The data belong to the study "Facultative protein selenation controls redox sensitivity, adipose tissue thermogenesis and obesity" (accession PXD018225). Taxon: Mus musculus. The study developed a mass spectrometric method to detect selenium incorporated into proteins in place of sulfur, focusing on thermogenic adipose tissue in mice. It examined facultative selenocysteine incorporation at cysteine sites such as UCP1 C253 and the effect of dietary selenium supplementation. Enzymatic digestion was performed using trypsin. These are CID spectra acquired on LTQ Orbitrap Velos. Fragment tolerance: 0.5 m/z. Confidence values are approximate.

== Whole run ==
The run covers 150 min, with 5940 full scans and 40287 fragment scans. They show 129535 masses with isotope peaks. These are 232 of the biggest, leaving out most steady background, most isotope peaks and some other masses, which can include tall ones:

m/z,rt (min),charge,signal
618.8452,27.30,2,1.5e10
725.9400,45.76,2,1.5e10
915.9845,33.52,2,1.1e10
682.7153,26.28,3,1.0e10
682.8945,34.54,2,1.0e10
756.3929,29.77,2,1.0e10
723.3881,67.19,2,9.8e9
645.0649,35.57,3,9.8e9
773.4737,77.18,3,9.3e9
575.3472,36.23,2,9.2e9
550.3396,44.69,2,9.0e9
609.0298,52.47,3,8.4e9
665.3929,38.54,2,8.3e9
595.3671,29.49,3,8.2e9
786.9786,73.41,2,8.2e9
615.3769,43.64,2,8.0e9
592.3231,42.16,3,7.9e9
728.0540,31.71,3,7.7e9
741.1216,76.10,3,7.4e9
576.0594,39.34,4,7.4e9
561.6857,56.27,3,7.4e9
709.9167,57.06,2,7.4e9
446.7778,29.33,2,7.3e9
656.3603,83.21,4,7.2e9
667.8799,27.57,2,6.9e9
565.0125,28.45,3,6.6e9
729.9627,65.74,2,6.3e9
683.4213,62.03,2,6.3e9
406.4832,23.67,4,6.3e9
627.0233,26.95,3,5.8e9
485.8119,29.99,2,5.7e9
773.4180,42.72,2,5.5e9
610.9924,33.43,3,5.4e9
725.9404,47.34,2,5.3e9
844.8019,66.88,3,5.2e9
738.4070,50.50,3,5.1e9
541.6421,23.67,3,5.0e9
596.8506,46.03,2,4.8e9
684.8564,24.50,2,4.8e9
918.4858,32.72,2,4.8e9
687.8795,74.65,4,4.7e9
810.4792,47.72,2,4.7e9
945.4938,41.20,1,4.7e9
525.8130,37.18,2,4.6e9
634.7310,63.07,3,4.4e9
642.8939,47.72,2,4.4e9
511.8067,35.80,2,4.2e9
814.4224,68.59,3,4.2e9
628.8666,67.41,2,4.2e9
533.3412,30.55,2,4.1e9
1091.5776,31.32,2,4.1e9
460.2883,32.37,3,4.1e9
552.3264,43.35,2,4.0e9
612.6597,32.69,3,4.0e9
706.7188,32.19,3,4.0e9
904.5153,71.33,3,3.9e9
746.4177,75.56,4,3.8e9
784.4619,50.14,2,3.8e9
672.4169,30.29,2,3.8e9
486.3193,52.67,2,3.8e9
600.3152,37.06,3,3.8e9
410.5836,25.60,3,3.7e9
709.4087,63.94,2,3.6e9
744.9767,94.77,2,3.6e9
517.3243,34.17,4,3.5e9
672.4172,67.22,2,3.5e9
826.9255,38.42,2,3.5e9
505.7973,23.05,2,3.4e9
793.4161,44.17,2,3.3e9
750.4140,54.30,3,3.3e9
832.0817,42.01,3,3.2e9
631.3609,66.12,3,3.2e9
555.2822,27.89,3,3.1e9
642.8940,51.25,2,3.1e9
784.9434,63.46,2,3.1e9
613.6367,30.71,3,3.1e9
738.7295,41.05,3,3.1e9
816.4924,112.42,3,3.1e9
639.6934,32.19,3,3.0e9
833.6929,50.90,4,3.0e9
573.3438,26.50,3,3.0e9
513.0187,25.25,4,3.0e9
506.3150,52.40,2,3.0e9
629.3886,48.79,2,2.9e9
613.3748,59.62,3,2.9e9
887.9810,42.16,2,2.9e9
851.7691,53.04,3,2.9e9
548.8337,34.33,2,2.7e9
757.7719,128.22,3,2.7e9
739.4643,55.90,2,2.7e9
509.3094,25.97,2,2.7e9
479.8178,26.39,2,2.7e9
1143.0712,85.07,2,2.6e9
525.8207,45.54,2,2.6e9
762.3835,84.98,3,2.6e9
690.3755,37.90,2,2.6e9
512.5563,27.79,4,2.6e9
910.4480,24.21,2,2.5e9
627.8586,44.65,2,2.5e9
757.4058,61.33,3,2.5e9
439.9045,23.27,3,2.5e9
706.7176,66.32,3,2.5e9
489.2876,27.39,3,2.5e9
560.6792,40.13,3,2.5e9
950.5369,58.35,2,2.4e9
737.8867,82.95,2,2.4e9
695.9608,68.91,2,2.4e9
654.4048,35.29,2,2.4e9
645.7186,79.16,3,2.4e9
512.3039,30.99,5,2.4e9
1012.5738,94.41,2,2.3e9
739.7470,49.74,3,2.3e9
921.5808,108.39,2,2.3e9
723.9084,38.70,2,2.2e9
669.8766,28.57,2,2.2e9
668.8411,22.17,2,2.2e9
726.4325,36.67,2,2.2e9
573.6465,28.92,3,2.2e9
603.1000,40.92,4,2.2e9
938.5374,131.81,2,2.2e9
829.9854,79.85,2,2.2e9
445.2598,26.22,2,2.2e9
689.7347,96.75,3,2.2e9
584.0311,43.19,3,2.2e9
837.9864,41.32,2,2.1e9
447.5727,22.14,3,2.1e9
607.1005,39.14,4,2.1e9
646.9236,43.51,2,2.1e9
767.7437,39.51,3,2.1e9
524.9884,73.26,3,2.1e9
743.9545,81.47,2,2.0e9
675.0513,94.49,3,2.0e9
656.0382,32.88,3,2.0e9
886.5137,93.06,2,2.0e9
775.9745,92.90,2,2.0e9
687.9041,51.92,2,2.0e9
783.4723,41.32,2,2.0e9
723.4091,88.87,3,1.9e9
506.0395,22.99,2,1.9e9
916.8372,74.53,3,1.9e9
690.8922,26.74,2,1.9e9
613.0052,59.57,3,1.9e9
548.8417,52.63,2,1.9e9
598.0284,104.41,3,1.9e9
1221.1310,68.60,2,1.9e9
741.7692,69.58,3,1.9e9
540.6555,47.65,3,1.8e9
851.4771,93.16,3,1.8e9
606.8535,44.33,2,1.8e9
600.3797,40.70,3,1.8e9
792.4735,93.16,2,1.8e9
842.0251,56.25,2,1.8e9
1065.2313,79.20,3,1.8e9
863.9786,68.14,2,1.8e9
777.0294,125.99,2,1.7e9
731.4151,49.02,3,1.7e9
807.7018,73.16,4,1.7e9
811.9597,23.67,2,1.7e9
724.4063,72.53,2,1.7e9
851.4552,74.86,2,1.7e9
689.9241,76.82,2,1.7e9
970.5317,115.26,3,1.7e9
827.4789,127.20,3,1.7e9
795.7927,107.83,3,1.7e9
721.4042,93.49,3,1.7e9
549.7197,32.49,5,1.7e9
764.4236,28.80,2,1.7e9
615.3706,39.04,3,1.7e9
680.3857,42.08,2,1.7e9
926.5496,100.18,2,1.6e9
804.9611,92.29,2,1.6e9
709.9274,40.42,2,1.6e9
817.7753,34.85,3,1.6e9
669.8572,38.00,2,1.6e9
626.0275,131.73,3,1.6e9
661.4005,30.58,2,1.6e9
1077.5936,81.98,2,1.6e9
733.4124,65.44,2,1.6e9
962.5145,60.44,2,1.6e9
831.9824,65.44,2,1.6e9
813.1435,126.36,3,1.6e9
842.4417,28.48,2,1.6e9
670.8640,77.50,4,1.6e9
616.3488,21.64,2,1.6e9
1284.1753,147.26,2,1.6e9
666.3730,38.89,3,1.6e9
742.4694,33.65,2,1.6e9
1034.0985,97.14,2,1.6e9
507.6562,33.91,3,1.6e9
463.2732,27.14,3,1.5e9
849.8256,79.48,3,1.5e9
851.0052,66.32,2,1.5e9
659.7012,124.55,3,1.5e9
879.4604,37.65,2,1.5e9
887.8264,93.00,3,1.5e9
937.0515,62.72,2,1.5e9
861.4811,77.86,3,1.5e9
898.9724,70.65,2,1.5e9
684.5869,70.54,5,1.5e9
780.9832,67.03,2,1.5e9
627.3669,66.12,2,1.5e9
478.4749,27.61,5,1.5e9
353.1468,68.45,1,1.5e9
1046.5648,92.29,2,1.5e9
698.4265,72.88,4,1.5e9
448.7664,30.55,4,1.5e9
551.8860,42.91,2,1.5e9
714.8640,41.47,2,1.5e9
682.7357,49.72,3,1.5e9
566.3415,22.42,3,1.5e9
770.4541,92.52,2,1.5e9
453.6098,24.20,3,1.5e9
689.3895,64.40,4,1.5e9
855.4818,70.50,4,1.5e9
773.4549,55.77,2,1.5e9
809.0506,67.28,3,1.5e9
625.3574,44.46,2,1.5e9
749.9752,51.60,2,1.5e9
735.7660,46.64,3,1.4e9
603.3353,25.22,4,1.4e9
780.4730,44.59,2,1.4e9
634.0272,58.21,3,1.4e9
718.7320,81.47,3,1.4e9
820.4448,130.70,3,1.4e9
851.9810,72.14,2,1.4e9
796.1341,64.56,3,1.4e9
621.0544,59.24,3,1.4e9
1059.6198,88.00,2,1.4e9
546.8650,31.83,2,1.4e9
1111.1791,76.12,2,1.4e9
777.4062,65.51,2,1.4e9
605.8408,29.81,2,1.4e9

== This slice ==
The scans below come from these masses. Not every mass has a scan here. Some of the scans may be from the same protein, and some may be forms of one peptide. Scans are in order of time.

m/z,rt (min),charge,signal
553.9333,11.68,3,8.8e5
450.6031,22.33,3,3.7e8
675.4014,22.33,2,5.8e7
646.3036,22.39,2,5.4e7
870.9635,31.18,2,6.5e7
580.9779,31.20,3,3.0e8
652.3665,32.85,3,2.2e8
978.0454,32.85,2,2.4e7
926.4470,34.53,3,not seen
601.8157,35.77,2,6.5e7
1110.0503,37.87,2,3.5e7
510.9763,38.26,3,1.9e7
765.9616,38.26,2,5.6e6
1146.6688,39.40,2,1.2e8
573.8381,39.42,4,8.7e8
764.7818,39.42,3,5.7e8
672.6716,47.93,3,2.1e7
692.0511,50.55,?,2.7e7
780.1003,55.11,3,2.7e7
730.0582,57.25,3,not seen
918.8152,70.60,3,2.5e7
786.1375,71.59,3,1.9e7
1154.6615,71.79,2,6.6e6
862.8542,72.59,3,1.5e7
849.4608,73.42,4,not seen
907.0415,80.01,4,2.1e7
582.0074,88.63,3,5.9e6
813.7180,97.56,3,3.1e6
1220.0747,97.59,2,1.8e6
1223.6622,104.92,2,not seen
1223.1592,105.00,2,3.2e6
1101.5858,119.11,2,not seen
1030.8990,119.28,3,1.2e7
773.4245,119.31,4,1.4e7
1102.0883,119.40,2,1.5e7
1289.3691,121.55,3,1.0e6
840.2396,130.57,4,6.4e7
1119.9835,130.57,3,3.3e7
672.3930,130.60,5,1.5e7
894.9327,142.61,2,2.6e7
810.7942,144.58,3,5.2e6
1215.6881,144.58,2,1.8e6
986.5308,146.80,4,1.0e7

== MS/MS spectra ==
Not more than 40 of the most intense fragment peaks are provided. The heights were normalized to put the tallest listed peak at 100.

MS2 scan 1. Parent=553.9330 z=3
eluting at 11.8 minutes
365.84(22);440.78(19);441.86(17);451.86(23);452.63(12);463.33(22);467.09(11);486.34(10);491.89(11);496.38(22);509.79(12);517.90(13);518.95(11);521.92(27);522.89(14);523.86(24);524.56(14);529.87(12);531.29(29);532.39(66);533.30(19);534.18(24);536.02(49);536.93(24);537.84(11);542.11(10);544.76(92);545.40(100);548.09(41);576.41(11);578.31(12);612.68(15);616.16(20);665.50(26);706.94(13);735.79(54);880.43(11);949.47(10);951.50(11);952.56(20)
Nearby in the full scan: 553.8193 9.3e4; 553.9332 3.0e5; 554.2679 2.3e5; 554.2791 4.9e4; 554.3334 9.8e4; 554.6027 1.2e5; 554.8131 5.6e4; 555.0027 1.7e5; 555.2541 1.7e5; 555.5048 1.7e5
Putative peptide: unidentified

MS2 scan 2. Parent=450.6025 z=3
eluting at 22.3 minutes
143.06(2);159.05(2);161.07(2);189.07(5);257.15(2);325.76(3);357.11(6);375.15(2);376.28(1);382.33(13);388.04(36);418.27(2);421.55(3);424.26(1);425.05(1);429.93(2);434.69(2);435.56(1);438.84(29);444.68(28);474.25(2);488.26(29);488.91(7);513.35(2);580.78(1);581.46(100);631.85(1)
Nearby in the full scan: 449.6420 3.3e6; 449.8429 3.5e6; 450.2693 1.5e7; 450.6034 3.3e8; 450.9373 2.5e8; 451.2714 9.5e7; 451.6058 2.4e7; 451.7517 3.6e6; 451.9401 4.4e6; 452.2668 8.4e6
Putative peptide: STWVILHHK[+229.1629]
Chance of being right: 0.99
Ions assigned: 581.46 [y7²⁺], 388.04 [y7³⁺], 488.26 [y6²⁺ or b8²⁺], 438.84 [y5²⁺], 444.68 [p-H2O³⁺], 382.33 [y4²⁺], 357.11 [b3-H2O], 189.07 [b2], 421.55 [y8³⁺], 159.05 [imm W], 161.07 [a2], 474.25 [b4]

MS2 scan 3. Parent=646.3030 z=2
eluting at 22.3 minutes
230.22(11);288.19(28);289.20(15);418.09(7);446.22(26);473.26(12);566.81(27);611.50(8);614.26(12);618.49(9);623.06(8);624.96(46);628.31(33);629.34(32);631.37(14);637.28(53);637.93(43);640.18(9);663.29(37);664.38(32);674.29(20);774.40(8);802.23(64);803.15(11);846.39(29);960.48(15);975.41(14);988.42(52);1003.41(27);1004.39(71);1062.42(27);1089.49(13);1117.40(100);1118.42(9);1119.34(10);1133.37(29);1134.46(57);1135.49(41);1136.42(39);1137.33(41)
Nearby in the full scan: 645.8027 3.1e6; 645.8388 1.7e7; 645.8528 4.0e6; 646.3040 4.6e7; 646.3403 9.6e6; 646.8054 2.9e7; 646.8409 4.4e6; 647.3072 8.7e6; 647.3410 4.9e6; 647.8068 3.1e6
Putative peptide: [+229.1629]-SEC[+125.0477]QWER
Chance of being right: 0.99
Ions assigned: 1117.40 [b6], 802.23 [b4], 637.28 [p-H2O²⁺], 988.42 [b5], 846.39 [y5], 446.22 [b2], 674.29 [b3], 960.48 [a5], 975.41 [y6], 1089.49 [a6], 473.26 [y3-NH3], 803.15 [b4 isotope], 1118.42 [b6 isotope], 774.40 [a4], 418.09 [a2]

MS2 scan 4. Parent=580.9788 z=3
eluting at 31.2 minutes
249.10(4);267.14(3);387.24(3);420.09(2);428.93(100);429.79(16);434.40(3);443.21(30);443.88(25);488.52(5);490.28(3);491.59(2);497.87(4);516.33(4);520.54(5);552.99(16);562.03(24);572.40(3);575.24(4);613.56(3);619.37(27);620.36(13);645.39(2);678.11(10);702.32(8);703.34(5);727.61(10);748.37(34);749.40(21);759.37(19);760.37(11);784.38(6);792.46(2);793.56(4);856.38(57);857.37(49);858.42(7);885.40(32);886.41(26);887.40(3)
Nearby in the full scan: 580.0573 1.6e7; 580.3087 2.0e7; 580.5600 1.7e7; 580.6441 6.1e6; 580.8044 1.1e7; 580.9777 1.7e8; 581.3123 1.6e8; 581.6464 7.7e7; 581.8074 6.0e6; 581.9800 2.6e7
Putative peptide: [+229.1629]-FLEEHPGGEEVLR
Chance of being right: 0.99
Ions assigned: 428.93 [y8²⁺], 856.38 [y8], 748.37 [b4], 885.40 [b5], 443.21 [b5²⁺], 619.37 [b3], 562.03 [y10²⁺], 749.40 [b4 isotope], 759.37 [y7], 620.36 [b3 isotope], 760.37 [y7 isotope], 678.11 [b10²⁺], 727.61 [b11²⁺], 702.32 [y6], 703.34 [y6 isotope], 516.33 [y4], 387.24 [y3], 490.28 [b2], 645.39 [y5]

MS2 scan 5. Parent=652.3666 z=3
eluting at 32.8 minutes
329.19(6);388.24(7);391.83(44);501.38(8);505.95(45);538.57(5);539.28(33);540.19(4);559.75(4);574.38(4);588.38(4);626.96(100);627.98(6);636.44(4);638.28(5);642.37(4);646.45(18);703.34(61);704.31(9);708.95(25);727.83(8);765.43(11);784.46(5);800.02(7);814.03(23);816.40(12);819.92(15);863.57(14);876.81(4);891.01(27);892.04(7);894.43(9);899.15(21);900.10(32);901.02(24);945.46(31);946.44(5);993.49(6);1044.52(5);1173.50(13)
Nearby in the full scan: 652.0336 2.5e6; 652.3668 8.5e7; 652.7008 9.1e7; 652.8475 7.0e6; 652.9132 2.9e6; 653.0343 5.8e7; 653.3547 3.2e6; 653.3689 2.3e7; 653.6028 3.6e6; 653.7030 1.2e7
Putative peptide: [+229.1629]-SAISDIEVESRPLPGR
Chance of being right: 0.99
Ions assigned: 626.96 [y11²⁺], 703.34 [b5], 505.95 [y9²⁺], 391.83 [y7²⁺], 539.28 [y5], 945.46 [b7], 891.01 [b15²⁺], 708.95 [b11²⁺], 814.03 [b13²⁺], 646.45 [p-H2O³⁺], 819.92 [y15²⁺], 1173.50 [b9], 816.40 [b6], 765.43 [y7-NH3], 894.43 [y8-NH3], 704.31 [b5 isotope], 501.38 [b3], 727.83 [y13²⁺], 388.24 [b2], 329.19 [y3], 993.49 [y9-NH3], 784.46 [y14²⁺], 1044.52 [b8], 946.44 [b7 isotope], 540.19 [y5 isotope], 588.38 [b4]

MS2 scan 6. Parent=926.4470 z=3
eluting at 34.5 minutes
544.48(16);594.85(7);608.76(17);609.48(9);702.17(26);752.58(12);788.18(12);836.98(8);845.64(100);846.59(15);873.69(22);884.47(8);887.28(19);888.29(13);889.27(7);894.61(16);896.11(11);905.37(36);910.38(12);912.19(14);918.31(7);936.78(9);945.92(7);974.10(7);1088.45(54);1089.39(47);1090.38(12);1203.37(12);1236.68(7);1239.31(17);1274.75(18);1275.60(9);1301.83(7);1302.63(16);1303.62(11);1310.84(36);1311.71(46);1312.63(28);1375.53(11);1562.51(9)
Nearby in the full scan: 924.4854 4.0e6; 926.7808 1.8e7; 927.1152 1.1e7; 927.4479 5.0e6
Putative peptide: [+229.1629]-AGNEK[+229.1629]EEGETADTVGC[+125.0477]C[+125.0477]SLR
Chance of being right: 0.99
Ions assigned: 845.64 [b12²⁺ or y14²⁺], 1088.45 [y8], 702.17 [b9²⁺], 1274.75 [y10], 608.76 [b7²⁺], 1239.31 [y19²⁺], 544.48 [b6²⁺], 752.58 [b10²⁺], 910.38 [y15²⁺], 1203.37 [y9], 788.18 [b11²⁺], 896.11 [b13²⁺], 1375.53 [y11], 1275.60 [y10 isotope], 945.92 [b14²⁺], 1301.83 [b19²⁺], 974.10 [b15²⁺], 1236.68 [b18-H2O²⁺]

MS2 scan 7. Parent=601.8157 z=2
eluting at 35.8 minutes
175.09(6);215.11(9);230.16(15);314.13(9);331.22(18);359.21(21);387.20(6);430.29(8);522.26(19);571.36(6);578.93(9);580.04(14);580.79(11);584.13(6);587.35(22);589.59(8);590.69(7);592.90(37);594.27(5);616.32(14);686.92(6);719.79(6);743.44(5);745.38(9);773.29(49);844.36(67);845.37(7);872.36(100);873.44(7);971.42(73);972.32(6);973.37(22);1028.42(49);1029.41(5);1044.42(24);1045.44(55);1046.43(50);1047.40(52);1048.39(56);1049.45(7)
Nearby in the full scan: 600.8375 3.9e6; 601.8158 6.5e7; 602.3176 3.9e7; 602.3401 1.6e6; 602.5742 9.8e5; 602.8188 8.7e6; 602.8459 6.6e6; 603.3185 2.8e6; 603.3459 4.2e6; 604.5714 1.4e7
Putative peptide: [+229.1629]-EC[+125.0477]WVVGR
Chance of being right: 0.99
Ions assigned: 872.36 [b4], 971.42 [b5], 844.36 [y6], 1028.42 [b6], 773.29 [b3], 592.90 [p-H2O²⁺], 587.35 [b2], 359.21 [b1], 331.22 [a1 or y3], 616.32 [y5], 314.13 [y3-NH3], 745.38 [a3], 215.11 [y2-NH3], 430.29 [y4], 845.37 [y6 isotope], 873.44 [b4 isotope], 175.09 [y1], 972.32 [b5 isotope], 1029.41 [b6 isotope]

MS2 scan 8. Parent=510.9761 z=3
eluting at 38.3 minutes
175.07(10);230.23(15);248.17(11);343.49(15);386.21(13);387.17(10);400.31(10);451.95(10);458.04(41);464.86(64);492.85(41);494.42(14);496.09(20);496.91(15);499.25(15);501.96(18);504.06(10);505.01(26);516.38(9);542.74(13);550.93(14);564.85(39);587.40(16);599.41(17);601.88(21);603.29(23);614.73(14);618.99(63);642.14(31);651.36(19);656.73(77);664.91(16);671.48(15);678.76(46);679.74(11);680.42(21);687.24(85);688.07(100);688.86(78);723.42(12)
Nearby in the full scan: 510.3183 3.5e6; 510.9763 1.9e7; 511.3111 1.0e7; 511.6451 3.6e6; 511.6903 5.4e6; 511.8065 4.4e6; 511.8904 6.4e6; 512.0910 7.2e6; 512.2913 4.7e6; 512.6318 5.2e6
Putative peptide: [+229.1629]-VK[+229.1629]LESLC[+125.0477]R
Chance of being right: 0.99
Ions assigned: 464.86 [b4²⁺], 678.76 [b7²⁺], 564.85 [b6²⁺], 505.01 [p-H2O³⁺], 603.29 [y4], 601.88 [y7²⁺], 499.25 [y3-NH3 or b5-H2O²⁺], 386.21 [y2-NH3], 400.31 [b3²⁺], 175.07 [y1], 516.38 [y3]

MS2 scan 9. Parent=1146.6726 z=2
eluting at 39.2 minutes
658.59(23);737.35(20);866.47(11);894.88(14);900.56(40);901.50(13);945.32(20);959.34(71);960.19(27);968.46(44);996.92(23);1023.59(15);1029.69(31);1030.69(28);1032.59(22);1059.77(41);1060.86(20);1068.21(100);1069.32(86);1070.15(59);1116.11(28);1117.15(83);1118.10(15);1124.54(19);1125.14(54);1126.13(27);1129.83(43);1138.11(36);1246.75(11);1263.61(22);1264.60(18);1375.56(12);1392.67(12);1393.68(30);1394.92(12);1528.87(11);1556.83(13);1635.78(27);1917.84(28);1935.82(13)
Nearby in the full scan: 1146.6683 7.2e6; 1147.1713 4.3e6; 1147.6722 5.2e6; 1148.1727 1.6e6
Putative peptide: [+229.1629]-AK[+229.1629]LEEQLRETMEK[+229.1629]
Chance of being right: 0.99
Ions assigned: 959.34 [b12²⁺], 900.56 [b4], 1138.11 [p-H2O²⁺], 1029.69 [b5], 658.59 [b2], 1263.61 [y8], 737.35 [y4], 1264.60 [y8 isotope], 901.50 [b4 isotope], 1392.67 [y9], 866.47 [y5]

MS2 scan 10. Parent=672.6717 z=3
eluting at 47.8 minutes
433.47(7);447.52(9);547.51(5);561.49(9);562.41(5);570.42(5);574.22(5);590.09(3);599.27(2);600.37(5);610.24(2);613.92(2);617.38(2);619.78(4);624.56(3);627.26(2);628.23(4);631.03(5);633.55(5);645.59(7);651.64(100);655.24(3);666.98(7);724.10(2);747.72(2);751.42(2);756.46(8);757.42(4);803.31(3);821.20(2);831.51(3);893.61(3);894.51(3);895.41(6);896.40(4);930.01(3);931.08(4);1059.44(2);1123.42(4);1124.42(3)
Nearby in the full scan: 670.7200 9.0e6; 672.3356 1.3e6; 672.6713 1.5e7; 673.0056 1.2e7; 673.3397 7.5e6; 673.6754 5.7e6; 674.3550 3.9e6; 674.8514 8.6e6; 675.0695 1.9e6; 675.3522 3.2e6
Putative peptide: [+229.1629]-AVGIWHC[+125.0477]GSC[+125.0477]M[+15.9949]K[+229.1629]
Chance of being right: 0.99
Ions assigned: 447.52 [b6²⁺], 561.49 [b7²⁺], 756.46 [b5], 895.41 [y5], 633.55 [b9²⁺], 631.03 [y7²⁺], 570.42 [b4], 1123.42 [y6], 757.42 [b5 isotope], 896.40 [y5 isotope], 1124.42 [y6 isotope], 893.61 [b6], 724.10 [y8²⁺], 751.42 [y3]

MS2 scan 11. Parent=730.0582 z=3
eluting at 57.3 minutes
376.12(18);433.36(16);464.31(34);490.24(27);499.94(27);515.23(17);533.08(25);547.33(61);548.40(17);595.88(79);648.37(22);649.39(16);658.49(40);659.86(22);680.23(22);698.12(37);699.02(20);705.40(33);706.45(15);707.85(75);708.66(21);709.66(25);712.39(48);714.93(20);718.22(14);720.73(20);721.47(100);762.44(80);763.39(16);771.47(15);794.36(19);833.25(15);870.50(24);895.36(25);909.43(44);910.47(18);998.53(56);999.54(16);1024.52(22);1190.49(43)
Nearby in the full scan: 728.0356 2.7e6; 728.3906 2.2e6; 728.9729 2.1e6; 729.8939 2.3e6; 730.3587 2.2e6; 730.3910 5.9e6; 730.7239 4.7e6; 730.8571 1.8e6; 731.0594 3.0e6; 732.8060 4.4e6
Putative peptide: [+229.1629]-NVGTGLVGAPAC[+125.0477]GDVM[+15.9949]K[+229.1629]
Chance of being right: 0.99
Ions assigned: 595.88 [y8²⁺], 547.33 [y7²⁺], 998.53 [b9], 1190.49 [y8], 698.12 [b12²⁺], 464.31 [b8²⁺], 499.94 [b9²⁺], 709.66 [y11²⁺], 870.50 [b7], 659.86 [y10²⁺], 794.36 [y5], 376.12 [y1], 999.54 [b9 isotope], 833.25 [b15²⁺], 771.47 [b6]

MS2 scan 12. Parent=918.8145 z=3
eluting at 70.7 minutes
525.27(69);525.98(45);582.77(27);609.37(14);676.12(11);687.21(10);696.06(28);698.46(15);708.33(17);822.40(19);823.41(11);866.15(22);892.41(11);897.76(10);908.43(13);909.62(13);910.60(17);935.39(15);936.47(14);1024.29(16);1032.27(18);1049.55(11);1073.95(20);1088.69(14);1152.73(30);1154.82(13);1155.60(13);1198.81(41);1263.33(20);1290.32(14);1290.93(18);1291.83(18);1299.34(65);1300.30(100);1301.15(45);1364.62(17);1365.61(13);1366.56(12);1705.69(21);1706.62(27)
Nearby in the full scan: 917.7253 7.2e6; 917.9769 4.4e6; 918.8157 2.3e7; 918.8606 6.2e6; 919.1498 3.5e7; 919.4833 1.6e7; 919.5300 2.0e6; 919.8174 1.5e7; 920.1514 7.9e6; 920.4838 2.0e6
Putative peptide: [+229.1629]-ESYVNLC[+125.0477]SNPEDK[+229.1629]LQIYR
Chance of being right: 0.99
Ions assigned: 525.27 [y6²⁺], 1198.81 [y17²⁺], 1152.73 [b15²⁺], 696.06 [y9²⁺], 582.77 [y7²⁺ or b7²⁺], 1706.62 [b12 isotope], 1705.69 [b12], 1073.95 [y15²⁺], 822.40 [b5], 1032.27 [b13²⁺], 1290.93 [b17²⁺], 708.33 [b4], 910.60 [y12²⁺], 1364.62 [b9], 1024.29 [y14²⁺], 935.39 [b6], 609.37 [b3], 1088.69 [b14²⁺], 1365.61 [b9 isotope], 823.41 [b5 isotope], 1049.55 [y6]

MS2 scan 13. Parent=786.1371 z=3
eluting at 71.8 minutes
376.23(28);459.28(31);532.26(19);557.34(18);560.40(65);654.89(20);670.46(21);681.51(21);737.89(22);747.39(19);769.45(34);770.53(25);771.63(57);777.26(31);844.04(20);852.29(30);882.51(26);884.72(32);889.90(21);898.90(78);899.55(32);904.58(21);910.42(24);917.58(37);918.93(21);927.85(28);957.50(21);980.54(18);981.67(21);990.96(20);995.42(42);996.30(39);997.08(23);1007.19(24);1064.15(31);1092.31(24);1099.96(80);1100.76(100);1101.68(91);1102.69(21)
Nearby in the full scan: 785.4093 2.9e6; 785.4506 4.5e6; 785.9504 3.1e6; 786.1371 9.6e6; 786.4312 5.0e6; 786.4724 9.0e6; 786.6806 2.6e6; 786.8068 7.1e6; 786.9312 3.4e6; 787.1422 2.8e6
Putative peptide: [+229.1629]-NVNLVLLC[+125.0477]SEK[+229.1629]PSK[+229.1629]
Chance of being right: 0.99
Ions assigned: 898.90 [b11²⁺], 560.40 [y3], 917.58 [y4], 769.45 [b5], 459.28 [y4²⁺], 376.23 [y1], 882.51 [b6], 1007.19 [y13²⁺], 737.89 [y8²⁺], 681.51 [y7²⁺], 670.46 [b4], 957.50 [y12²⁺], 990.96 [b13²⁺], 844.04 [y10²⁺], 557.34 [b3]

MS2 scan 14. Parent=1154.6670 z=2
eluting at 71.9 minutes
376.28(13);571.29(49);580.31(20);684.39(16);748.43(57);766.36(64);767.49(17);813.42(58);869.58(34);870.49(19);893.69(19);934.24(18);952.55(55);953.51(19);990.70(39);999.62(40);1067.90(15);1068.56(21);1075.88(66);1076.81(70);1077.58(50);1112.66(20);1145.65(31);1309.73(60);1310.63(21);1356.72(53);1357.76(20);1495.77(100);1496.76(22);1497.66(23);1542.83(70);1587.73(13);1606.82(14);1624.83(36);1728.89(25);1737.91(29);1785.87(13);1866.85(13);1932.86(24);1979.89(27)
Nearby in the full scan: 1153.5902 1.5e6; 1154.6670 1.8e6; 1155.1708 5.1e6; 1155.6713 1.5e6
Putative peptide: [+229.1629]-VLELEGEK[+229.1629]GEWGFK[+229.1629]
Chance of being right: 0.99
Ions assigned: 1495.77 [y9], 1542.83 [b10], 766.36 [y4], 1309.73 [y7], 813.42 [b5], 748.43 [y9²⁺ or y4-H2O], 952.55 [y6], 1356.72 [b8], 571.29 [b3], 999.62 [b7], 990.70 [y13²⁺], 1624.83 [y10], 869.58 [y11²⁺], 1145.65 [p-H2O²⁺], 1737.91 [y11], 1979.89 [y13], 1728.89 [b11], 1932.86 [b13], 1496.76 [y9 isotope], 1310.63 [y7 isotope], 1357.76 [b8 isotope], 580.31 [y3], 953.51 [y6 isotope], 870.49 [b6], 893.69 [b12²⁺], 934.24 [y12²⁺], 767.49 [y4 isotope], 684.39 [b4], 1606.82 [y10-H2O], 1785.87 [b12], 1866.85 [y12], 376.28 [y1]

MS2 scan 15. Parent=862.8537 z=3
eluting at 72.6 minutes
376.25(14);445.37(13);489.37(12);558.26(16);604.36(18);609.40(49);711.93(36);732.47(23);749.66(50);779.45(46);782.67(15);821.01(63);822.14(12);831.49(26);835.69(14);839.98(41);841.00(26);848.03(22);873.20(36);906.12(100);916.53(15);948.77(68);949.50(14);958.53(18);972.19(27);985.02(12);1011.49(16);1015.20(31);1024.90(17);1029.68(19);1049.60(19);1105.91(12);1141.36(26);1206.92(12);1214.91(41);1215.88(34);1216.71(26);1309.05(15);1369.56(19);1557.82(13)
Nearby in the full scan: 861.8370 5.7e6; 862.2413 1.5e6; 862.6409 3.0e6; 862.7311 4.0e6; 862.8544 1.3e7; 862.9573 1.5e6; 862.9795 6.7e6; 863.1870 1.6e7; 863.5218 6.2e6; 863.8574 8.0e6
Putative peptide: [+229.1629]-SQILSGTLPQDELK[+229.1629]ELK[+229.1629]
Chance of being right: 0.99
Ions assigned: 906.12 [y12-H2O²⁺], 749.66 [b12²⁺], 609.40 [y6²⁺], 779.45 [y9²⁺], 1015.20 [y14²⁺], 1049.60 [b15²⁺], 1029.68 [b8], 1369.56 [b11], 958.53 [y13²⁺], 558.26 [b3], 916.53 [b7], 376.25 [y1], 1557.82 [y9], 445.37 [b2], 1105.91 [b16²⁺], 489.37 [y2], 985.02 [b14²⁺]

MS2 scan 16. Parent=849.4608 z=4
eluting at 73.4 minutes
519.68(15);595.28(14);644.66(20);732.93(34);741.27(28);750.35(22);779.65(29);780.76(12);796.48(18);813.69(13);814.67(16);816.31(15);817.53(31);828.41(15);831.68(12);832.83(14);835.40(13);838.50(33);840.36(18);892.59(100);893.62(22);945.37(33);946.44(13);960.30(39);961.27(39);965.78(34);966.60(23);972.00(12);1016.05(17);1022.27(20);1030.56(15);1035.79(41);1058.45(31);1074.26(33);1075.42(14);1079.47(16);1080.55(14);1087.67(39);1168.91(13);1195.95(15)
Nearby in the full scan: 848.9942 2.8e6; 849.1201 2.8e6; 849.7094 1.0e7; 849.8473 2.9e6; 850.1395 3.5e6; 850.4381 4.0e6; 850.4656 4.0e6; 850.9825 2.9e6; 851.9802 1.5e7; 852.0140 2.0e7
Putative peptide: [+229.1629]-QETEVELYNEFPEPIK[+229.1629]LDK[+229.1629]N[+0.9840]DR
Chance of being right: 0.85
Ions assigned: 892.59 [y11²⁺], 1087.67 [y14²⁺], 965.78 [y12²⁺], 1074.26 [b21³⁺], 945.37 [b6], 1058.45 [b7], 817.53 [y16³⁺], 779.65 [y9²⁺], 644.66 [y12³⁺], 816.31 [b5], 1030.56 [y13²⁺ or a7], 946.44 [b6 isotope]

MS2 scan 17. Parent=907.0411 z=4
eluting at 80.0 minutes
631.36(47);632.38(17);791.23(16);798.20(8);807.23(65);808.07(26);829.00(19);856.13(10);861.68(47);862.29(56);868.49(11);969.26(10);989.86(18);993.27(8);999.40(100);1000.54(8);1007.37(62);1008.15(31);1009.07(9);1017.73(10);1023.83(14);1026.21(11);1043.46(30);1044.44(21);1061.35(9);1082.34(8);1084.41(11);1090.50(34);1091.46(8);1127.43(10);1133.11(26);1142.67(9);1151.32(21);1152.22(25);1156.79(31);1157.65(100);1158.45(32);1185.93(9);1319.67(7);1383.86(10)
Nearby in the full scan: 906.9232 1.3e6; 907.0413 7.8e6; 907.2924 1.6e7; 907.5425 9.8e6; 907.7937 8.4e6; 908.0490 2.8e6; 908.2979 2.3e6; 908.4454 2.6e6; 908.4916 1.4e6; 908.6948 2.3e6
Putative peptide: [+229.1629]-QSIQQNDVLK[+229.1629]PINLLSQQMK[+229.1629]PGTK[+229.1629]
Chance of being right: 0.90
Ions assigned: 807.23 [b10²⁺], 1007.37 [y14²⁺], 861.68 [y17³⁺], 631.36 [y4], 1043.46 [b7], 1044.44 [b7 isotope], 632.38 [y4 isotope], 969.26 [b13²⁺], 1061.35 [y22³⁺], 1185.93 [y15²⁺], 1142.67 [b8], 1082.34 [b15²⁺], 798.20 [b10-H2O²⁺], 1319.67 [b19²⁺]

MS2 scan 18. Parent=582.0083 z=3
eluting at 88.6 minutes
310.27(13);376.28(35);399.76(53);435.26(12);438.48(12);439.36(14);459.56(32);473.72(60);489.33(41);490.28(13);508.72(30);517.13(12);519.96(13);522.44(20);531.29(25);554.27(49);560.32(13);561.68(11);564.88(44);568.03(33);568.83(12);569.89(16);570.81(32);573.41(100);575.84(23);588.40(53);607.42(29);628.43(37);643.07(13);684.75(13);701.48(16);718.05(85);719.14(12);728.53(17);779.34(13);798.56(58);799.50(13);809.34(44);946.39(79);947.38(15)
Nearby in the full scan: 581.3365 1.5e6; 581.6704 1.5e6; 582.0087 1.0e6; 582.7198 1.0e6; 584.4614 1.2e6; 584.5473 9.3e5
Putative peptide: [+229.1629]-WDFMHPIVLK[+229.1629]
Chance of being right: 0.99
Ions assigned: 946.39 [b5], 473.72 [b5²⁺], 798.56 [y5], 588.40 [y3], 399.76 [y5²⁺], 809.34 [b4], 489.33 [y2], 628.43 [b8²⁺], 376.28 [y1], 607.42 [y8²⁺], 531.29 [b2], 522.44 [b6²⁺], 701.48 [y4], 569.89 [b7-H2O²⁺], 947.38 [b5 isotope], 799.50 [y5 isotope], 490.28 [y2 isotope], 684.75 [b9²⁺]

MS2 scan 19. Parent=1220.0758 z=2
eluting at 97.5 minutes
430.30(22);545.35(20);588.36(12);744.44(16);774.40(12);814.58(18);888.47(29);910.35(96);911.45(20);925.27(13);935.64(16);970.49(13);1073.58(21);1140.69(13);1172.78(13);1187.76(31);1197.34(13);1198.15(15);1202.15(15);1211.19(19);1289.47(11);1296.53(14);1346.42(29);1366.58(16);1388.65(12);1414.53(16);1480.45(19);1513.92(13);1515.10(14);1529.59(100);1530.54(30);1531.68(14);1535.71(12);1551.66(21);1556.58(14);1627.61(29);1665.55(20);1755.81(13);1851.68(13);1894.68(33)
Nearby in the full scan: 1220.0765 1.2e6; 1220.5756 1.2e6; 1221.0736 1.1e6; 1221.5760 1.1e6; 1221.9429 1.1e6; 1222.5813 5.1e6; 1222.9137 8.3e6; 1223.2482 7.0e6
Putative peptide: [+229.1629]-GIGMWNANC[+125.0477]LDYSDDALAR
Chance of being right: 0.99
Ions assigned: 1529.59 [b11], 910.35 [y8], 1894.68 [b14], 1530.54 [b11 isotope], 888.47 [b6], 430.30 [y4], 1073.58 [b8], 1551.66 [y13], 545.35 [y5], 911.45 [y8 isotope], 1665.55 [y14], 1480.45 [y12], 1211.19 [p-H2O²⁺], 1366.58 [y11], 1414.53 [b10], 1851.68 [y15], 588.36 [b4], 774.40 [b5]

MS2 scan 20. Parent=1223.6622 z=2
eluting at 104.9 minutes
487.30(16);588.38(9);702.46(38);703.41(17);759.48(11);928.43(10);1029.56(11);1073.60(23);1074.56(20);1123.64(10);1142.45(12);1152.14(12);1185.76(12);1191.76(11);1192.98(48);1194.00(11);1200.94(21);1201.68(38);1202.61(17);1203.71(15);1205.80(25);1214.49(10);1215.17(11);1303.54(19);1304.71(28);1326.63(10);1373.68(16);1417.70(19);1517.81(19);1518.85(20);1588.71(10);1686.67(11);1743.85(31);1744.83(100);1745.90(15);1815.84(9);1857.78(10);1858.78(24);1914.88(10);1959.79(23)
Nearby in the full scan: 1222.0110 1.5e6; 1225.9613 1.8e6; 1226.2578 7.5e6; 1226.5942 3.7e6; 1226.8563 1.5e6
Putative peptide: [+229.1629]-AWTNPETLTESQ[+0.9840]VQVFLPR
Chance of being right: 0.50
Other contenders: [+229.1629]-AWTNPETLTESQVQVFLPR selected as M+1 (confidence 0.30); [+229.1629]-AWTNPETLTESQVQ[+0.9840]VFLPR (confidence 0.05)
Ions assigned for the leading candidate: 1744.83 [y15], 702.46 [b4], 1304.71 [y11], 1858.78 [y16], 1073.60 [y18²⁺], 1959.79 [y17], 1518.85 [y13], 1417.70 [y12], 703.41 [b4 isotope], 487.30 [b2], 1745.90 [y15 isotope], 1142.45 [b8], 759.48 [y6], 1029.56 [b7], 1588.71 [b12], 928.43 [b6], 1214.49 [p-H2O²⁺], 1914.88 [b15], 588.38 [b3], 1815.84 [b14]

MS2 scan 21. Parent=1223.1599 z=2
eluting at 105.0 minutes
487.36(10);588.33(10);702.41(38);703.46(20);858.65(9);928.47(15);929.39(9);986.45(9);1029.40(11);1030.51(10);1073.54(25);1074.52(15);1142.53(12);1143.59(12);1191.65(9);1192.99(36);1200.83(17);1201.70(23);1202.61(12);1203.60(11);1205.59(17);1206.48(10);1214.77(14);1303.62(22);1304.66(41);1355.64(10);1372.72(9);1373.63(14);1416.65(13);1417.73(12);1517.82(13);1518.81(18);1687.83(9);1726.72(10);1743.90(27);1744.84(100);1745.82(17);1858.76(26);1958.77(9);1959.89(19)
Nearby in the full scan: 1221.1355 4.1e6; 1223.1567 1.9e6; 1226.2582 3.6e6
Putative peptide: [+229.1629]-AWTNPETLTESQVQVFLPR
Chance of being right: 0.99
Ions assigned: 702.41 [b4], 1743.90 [y15], 1073.54 [y9], 1303.62 [y11], 703.46 [b4 isotope], 1074.52 [y9 isotope], 928.47 [b6], 1416.65 [y12], 1517.82 [y13], 1202.61 [y10], 1417.73 [y12 isotope], 1142.53 [b8], 1203.60 [y10 isotope], 1029.40 [b7], 487.36 [b2], 1355.64 [b10-NH3], 588.33 [b3], 986.45 [y8], 858.65 [y7], 929.39 [b6 isotope], 1372.72 [b10]

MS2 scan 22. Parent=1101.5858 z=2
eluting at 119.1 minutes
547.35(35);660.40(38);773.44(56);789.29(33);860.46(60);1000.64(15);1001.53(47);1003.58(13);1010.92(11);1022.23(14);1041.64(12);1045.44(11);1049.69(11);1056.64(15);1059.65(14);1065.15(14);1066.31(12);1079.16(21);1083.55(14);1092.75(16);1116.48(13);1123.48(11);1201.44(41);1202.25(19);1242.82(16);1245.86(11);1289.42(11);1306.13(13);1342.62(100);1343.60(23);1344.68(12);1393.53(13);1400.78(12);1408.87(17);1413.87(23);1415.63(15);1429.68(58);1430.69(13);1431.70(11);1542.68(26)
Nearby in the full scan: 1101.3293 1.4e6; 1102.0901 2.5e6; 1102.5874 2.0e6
Putative peptide: [+229.1629]-GMELLSPEDLVNAC[+125.0477]K[+229.1629]
Chance of being right: 0.99
Ions assigned: 1342.62 [y9], 860.46 [b6], 1429.68 [y10], 773.44 [b5], 1001.53 [y6], 1201.44 [b9], 660.40 [b4], 547.35 [b3], 789.29 [y4], 1542.68 [y11], 1413.87 [b11], 1343.60 [y9 isotope], 1202.25 [b9 isotope], 1092.75 [p-H2O²⁺], 1430.69 [y10 isotope], 1116.48 [y7]

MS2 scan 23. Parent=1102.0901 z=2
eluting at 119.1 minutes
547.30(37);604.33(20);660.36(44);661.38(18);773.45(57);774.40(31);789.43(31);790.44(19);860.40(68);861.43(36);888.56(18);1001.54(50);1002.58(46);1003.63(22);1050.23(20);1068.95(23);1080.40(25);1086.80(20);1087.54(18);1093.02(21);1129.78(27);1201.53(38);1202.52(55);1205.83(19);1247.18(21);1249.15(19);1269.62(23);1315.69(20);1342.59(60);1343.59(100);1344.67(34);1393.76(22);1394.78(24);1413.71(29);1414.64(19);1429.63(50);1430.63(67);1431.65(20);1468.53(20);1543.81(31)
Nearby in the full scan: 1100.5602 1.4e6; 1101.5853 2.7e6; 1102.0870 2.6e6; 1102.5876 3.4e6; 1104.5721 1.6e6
Putative peptide: [+229.1629]-GMELLSPEDLVNAC[+125.0477]K[+229.1629] selected as M+1
Chance of being right: 0.99
Ions assigned: 860.40 [b6], 1342.59 [y9], 773.45 [b5], 1001.54 [y6], 1429.63 [y10], 660.36 [b4], 1201.53 [b9], 547.30 [b3], 861.43 [b6 isotope], 789.43 [y4], 774.40 [b5 isotope], 1413.71 [b11], 604.33 [y2], 790.44 [y4 isotope], 1414.64 [b11 isotope], 661.38 [b4 isotope], 888.56 [y5]

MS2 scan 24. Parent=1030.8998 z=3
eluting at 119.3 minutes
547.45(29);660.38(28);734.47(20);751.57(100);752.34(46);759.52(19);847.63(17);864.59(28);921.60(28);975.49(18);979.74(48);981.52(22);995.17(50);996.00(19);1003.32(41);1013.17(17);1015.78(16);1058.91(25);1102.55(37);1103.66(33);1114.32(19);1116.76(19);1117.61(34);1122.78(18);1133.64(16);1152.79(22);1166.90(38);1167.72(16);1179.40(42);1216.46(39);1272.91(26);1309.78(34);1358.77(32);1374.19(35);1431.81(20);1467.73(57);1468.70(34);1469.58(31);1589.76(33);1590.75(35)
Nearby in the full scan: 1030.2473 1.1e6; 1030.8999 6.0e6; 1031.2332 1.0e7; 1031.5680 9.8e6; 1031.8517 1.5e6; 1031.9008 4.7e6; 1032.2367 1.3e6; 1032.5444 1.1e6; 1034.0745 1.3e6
Putative peptide: [+229.1629]-DEFLIQASPRDPENFPFVVLGNK[+229.1629]
Chance of being right: 0.99
Ions assigned: 751.57 [b11²⁺], 995.17 [b15²⁺], 979.74 [y15²⁺], 1179.40 [y19²⁺], 1216.46 [b19²⁺], 1166.90 [b18²⁺], 1102.55 [y8], 1374.19 [y22²⁺], 1590.75 [y12 isotope], 1589.76 [y12], 547.45 [y3], 921.60 [b14²⁺], 660.38 [y4], 864.59 [b13²⁺], 1272.91 [b20²⁺], 1058.91 [y17²⁺], 734.47 [b4], 759.52 [y5], 1116.76 [b17²⁺ or b8-NH3], 1122.78 [y18²⁺], 975.49 [b6], 847.63 [b5], 1133.64 [b8]

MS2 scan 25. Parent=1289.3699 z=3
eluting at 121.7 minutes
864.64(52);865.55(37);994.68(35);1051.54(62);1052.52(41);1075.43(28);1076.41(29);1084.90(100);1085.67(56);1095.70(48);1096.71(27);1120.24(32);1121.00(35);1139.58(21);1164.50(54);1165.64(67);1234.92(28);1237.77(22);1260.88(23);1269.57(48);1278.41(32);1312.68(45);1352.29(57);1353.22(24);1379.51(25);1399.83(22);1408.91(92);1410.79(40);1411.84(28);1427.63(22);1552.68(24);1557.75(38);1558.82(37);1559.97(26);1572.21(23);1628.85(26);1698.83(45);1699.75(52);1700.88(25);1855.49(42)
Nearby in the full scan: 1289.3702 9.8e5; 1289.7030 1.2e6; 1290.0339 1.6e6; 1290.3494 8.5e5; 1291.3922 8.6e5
Putative peptide: [+229.1629]-TSTGSTSTVLFSTQAPVEDAVFSEVTNFK[+229.1629]K[+229.1629]
Chance of being right: 0.90
Ions assigned: 1084.90 [y15²⁺], 1051.54 [b9], 1164.50 [b10], 1699.75 [b15 isotope], 864.64 [y11²⁺], 1095.70 [y5], 1698.83 [b15], 1052.52 [b9 isotope], 1410.79 [y8], 1557.75 [y9], 1558.82 [y9 isotope], 994.68 [y4], 1278.41 [y19²⁺], 1120.24 [y16²⁺], 1411.84 [y8 isotope], 1234.92 [y18²⁺], 1096.71 [y5 isotope], 1427.63 [b26-H2O²⁺]

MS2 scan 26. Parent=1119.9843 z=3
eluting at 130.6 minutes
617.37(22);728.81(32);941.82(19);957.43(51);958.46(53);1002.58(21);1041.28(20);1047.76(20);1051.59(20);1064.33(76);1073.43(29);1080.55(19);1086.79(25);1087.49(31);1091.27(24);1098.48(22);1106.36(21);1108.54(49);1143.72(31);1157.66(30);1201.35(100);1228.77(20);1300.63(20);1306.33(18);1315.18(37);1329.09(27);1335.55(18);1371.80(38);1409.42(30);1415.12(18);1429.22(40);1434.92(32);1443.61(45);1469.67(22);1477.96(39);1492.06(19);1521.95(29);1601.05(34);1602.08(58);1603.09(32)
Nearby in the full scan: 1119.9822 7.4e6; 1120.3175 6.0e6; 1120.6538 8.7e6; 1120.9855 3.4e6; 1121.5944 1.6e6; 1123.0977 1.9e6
Putative peptide: [+229.1629]-SSPNSSLGSVVNSLSGLK[+229.1629]LDNILSGPK[+229.1629]
Chance of being right: 0.90
Ions assigned: 1201.35 [b20²⁺], 957.43 [y7 or y14²⁺], 1443.61 [b25²⁺], 1429.22 [y24²⁺], 1477.96 [y25²⁺], 1315.18 [b22²⁺], 1143.72 [b19²⁺], 1087.49 [b18²⁺], 1329.09 [y22²⁺], 617.37 [y4], 1228.77 [y20²⁺], 1492.06 [b26²⁺], 1415.12 [b24²⁺]

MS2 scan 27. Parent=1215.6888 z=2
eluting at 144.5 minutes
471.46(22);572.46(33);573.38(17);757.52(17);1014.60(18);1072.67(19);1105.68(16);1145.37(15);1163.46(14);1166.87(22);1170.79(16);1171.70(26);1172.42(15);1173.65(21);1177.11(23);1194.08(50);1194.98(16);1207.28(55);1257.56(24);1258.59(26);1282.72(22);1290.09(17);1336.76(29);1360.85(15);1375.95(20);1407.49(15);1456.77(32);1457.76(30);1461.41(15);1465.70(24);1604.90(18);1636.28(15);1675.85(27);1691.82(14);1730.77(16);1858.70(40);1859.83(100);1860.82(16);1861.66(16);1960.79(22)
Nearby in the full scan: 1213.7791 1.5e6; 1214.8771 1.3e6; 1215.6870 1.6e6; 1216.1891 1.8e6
Putative peptide: [+229.1629]-LQTPASFAQSVQELTIALQR
Chance of being right: 0.90
Ions assigned: 1858.70 [y17], 572.46 [b3], 1456.77 [y13], 1457.76 [y13 isotope], 1257.56 [y11], 471.46 [b2], 1173.65 [b9], 1170.79 [y10]

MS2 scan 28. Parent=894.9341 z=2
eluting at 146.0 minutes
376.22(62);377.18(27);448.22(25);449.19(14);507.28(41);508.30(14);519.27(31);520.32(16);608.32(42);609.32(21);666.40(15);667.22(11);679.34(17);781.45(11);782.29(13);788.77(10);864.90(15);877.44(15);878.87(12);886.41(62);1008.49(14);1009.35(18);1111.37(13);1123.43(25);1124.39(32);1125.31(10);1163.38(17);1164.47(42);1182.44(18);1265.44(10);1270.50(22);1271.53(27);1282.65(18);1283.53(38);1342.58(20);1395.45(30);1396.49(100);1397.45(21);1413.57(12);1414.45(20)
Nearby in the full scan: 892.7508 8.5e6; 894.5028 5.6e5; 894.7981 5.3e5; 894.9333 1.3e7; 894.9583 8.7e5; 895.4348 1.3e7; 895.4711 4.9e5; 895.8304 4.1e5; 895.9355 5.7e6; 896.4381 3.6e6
Putative peptide: no peptide assigned

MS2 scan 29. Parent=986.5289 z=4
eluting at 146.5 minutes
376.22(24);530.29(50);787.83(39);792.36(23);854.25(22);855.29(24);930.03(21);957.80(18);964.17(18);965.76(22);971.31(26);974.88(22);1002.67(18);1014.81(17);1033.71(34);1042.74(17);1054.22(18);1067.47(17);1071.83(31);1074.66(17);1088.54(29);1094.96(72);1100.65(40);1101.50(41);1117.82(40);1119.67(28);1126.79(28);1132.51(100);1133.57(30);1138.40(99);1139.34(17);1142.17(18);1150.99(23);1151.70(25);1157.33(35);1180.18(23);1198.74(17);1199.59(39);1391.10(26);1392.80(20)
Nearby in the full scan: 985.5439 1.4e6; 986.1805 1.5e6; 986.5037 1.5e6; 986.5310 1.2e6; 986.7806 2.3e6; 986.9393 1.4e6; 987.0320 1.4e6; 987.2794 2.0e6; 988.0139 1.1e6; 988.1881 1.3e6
Putative peptide: [+229.1629]-VTDYFVVAGLTDTSTLLDQEINRTDTNSIGPK[+229.1629] selected as M+1
Chance of being right: 0.60
Ions assigned: 530.29 [y3], 1199.59 [b20²⁺], 1071.83 [y17²⁺], 1391.10 [b23²⁺], 855.29 [b5], 376.22 [y1], 964.17 [y25³⁺]

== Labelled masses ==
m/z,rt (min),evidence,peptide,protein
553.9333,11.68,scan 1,unlabelled,-
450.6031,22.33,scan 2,STWVILHHK[+229.1629],Cyb5a
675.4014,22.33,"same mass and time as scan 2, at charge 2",STWVILHHK[+229.1629],Cyb5a
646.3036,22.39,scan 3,[+229.1629]-SEC[+125.0477]QWER,Ttc7b
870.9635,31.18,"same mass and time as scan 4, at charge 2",[+229.1629]-FLEEHPGGEEVLR,Cyb5a
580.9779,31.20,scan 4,[+229.1629]-FLEEHPGGEEVLR,Cyb5a
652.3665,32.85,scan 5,[+229.1629]-SAISDIEVESRPLPGR,Vars2
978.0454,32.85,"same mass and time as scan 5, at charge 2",[+229.1629]-SAISDIEVESRPLPGR,Vars2
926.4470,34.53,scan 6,[+229.1629]-AGNEK[+229.1629]EEGETADTVGC[+125.0477]C[+125.0477]SLR,Top1
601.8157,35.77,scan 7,[+229.1629]-EC[+125.0477]WVVGR,Vars2
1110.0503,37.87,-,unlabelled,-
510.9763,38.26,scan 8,[+229.1629]-VK[+229.1629]LESLC[+125.0477]R,Ttc7b
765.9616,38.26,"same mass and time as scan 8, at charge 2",[+229.1629]-VK[+229.1629]LESLC[+125.0477]R,Ttc7b
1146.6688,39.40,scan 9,[+229.1629]-AK[+229.1629]LEEQLRETMEK[+229.1629],Grpel1
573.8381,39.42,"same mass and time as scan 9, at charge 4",[+229.1629]-AK[+229.1629]LEEQLRETMEK[+229.1629],Grpel1
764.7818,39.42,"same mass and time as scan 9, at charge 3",[+229.1629]-AK[+229.1629]LEEQLRETMEK[+229.1629],Grpel1
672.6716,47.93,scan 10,[+229.1629]-AVGIWHC[+125.0477]GSC[+125.0477]M[+15.9949]K[+229.1629],Rpl37a
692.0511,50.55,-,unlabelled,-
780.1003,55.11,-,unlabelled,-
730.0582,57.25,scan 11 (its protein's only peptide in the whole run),[+229.1629]-NVGTGLVGAPAC[+125.0477]GDVM[+15.9949]K[+229.1629],Iscu (rests on one peptide)
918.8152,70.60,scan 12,[+229.1629]-ESYVNLC[+125.0477]SNPEDK[+229.1629]LQIYR,Cul5
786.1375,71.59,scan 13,[+229.1629]-NVNLVLLC[+125.0477]SEK[+229.1629]PSK[+229.1629],Zfr
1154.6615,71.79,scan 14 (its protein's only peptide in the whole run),[+229.1629]-VLELEGEK[+229.1629]GEWGFK[+229.1629],Cops2 (rests on one peptide)
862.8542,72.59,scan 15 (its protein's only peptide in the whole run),[+229.1629]-SQILSGTLPQDELK[+229.1629]ELK[+229.1629],Dock1 (rests on one peptide)
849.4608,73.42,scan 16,[+229.1629]-QETEVELYNEFPEPIK[+229.1629]LDK[+229.1629]N[+0.9840]DR,Rab7a
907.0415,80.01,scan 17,[+229.1629]-QSIQQNDVLK[+229.1629]PINLLSQQMK[+229.1629]PGTK[+229.1629],Dennd4c
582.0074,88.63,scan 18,[+229.1629]-WDFMHPIVLK[+229.1629],Cul5
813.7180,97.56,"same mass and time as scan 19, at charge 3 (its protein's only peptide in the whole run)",[+229.1629]-GIGMWNANC[+125.0477]LDYSDDALAR,Ctbs (rests on one peptide)
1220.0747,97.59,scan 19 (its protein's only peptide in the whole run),[+229.1629]-GIGMWNANC[+125.0477]LDYSDDALAR,Ctbs (rests on one peptide)
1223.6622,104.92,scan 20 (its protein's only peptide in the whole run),[+229.1629]-AWTNPETLTESQ[+0.9840]VQVFLPR (uncertain),Serpinb8 (rests on one peptide)
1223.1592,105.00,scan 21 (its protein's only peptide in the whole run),[+229.1629]-AWTNPETLTESQVQVFLPR,Serpinb8 (rests on one peptide)
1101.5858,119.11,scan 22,[+229.1629]-GMELLSPEDLVNAC[+125.0477]K[+229.1629],Vps36
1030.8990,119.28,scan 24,[+229.1629]-DEFLIQASPRDPENFPFVVLGNK[+229.1629],Rab7a
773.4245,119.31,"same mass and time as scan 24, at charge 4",[+229.1629]-DEFLIQASPRDPENFPFVVLGNK[+229.1629],Rab7a
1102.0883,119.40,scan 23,[+229.1629]-GMELLSPEDLVNAC[+125.0477]K[+229.1629] selected as M+1,Vps36
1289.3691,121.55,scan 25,[+229.1629]-TSTGSTSTVLFSTQAPVEDAVFSEVTNFK[+229.1629]K[+229.1629],Dennd4c
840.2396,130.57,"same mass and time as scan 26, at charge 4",[+229.1629]-SSPNSSLGSVVNSLSGLK[+229.1629]LDNILSGPK[+229.1629],Dennd4c
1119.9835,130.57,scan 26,[+229.1629]-SSPNSSLGSVVNSLSGLK[+229.1629]LDNILSGPK[+229.1629],Dennd4c
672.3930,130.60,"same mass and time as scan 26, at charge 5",[+229.1629]-SSPNSSLGSVVNSLSGLK[+229.1629]LDNILSGPK[+229.1629],Dennd4c
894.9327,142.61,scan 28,unlabelled,-
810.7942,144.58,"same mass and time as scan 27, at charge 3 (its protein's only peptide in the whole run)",[+229.1629]-LQTPASFAQSVQELTIALQR,Rc3h1 (rests on one peptide)
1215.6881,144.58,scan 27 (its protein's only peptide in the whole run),[+229.1629]-LQTPASFAQSVQELTIALQR,Rc3h1 (rests on one peptide)
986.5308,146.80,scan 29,[+229.1629]-VTDYFVVAGLTDTSTLLDQEINRTDTNSIGPK[+229.1629] selected as M+1 (uncertain),"Dennd4c, if the peptide is right"

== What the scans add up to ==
- Scans 2 and 4: 2 peptides of Cytochrome b5 (Cyb5a, P56395). These scans cover residues 25-33 and 40-52 of its 134 residues.
- Scans 3 and 8: 2 peptides of Tetratricopeptide repeat protein 7B (Ttc7b, E9Q6P5). These scans cover residues 19-25 and 590-597 of its 843 residues.
- Scans 5 and 7: 2 peptides of Valine--tRNA ligase, mitochondrial (Vars2, Q3U2A8). These scans cover residues 285-300 and 549-555 of its 1060 residues.
- Scans 12 and 18: 2 peptides of Cullin-5 (Cul5, Q9D5V5). These scans cover residues 19-28 and 182-199 of its 780 residues.
- Scans 16 and 24: 2 peptides of Ras-related protein Rab-7a (Rab7a, P51150). These scans cover residues 104-126 and 176-197 of its 207 residues.
- Scans 17, 25 and 26: 3 peptides of DENN domain-containing protein 4C (Dennd4c, A6H8H2). These scans cover residues 996-1025, 1328-1354 and 1814-1837 of its 1906 residues. Scan 29 may belong here too.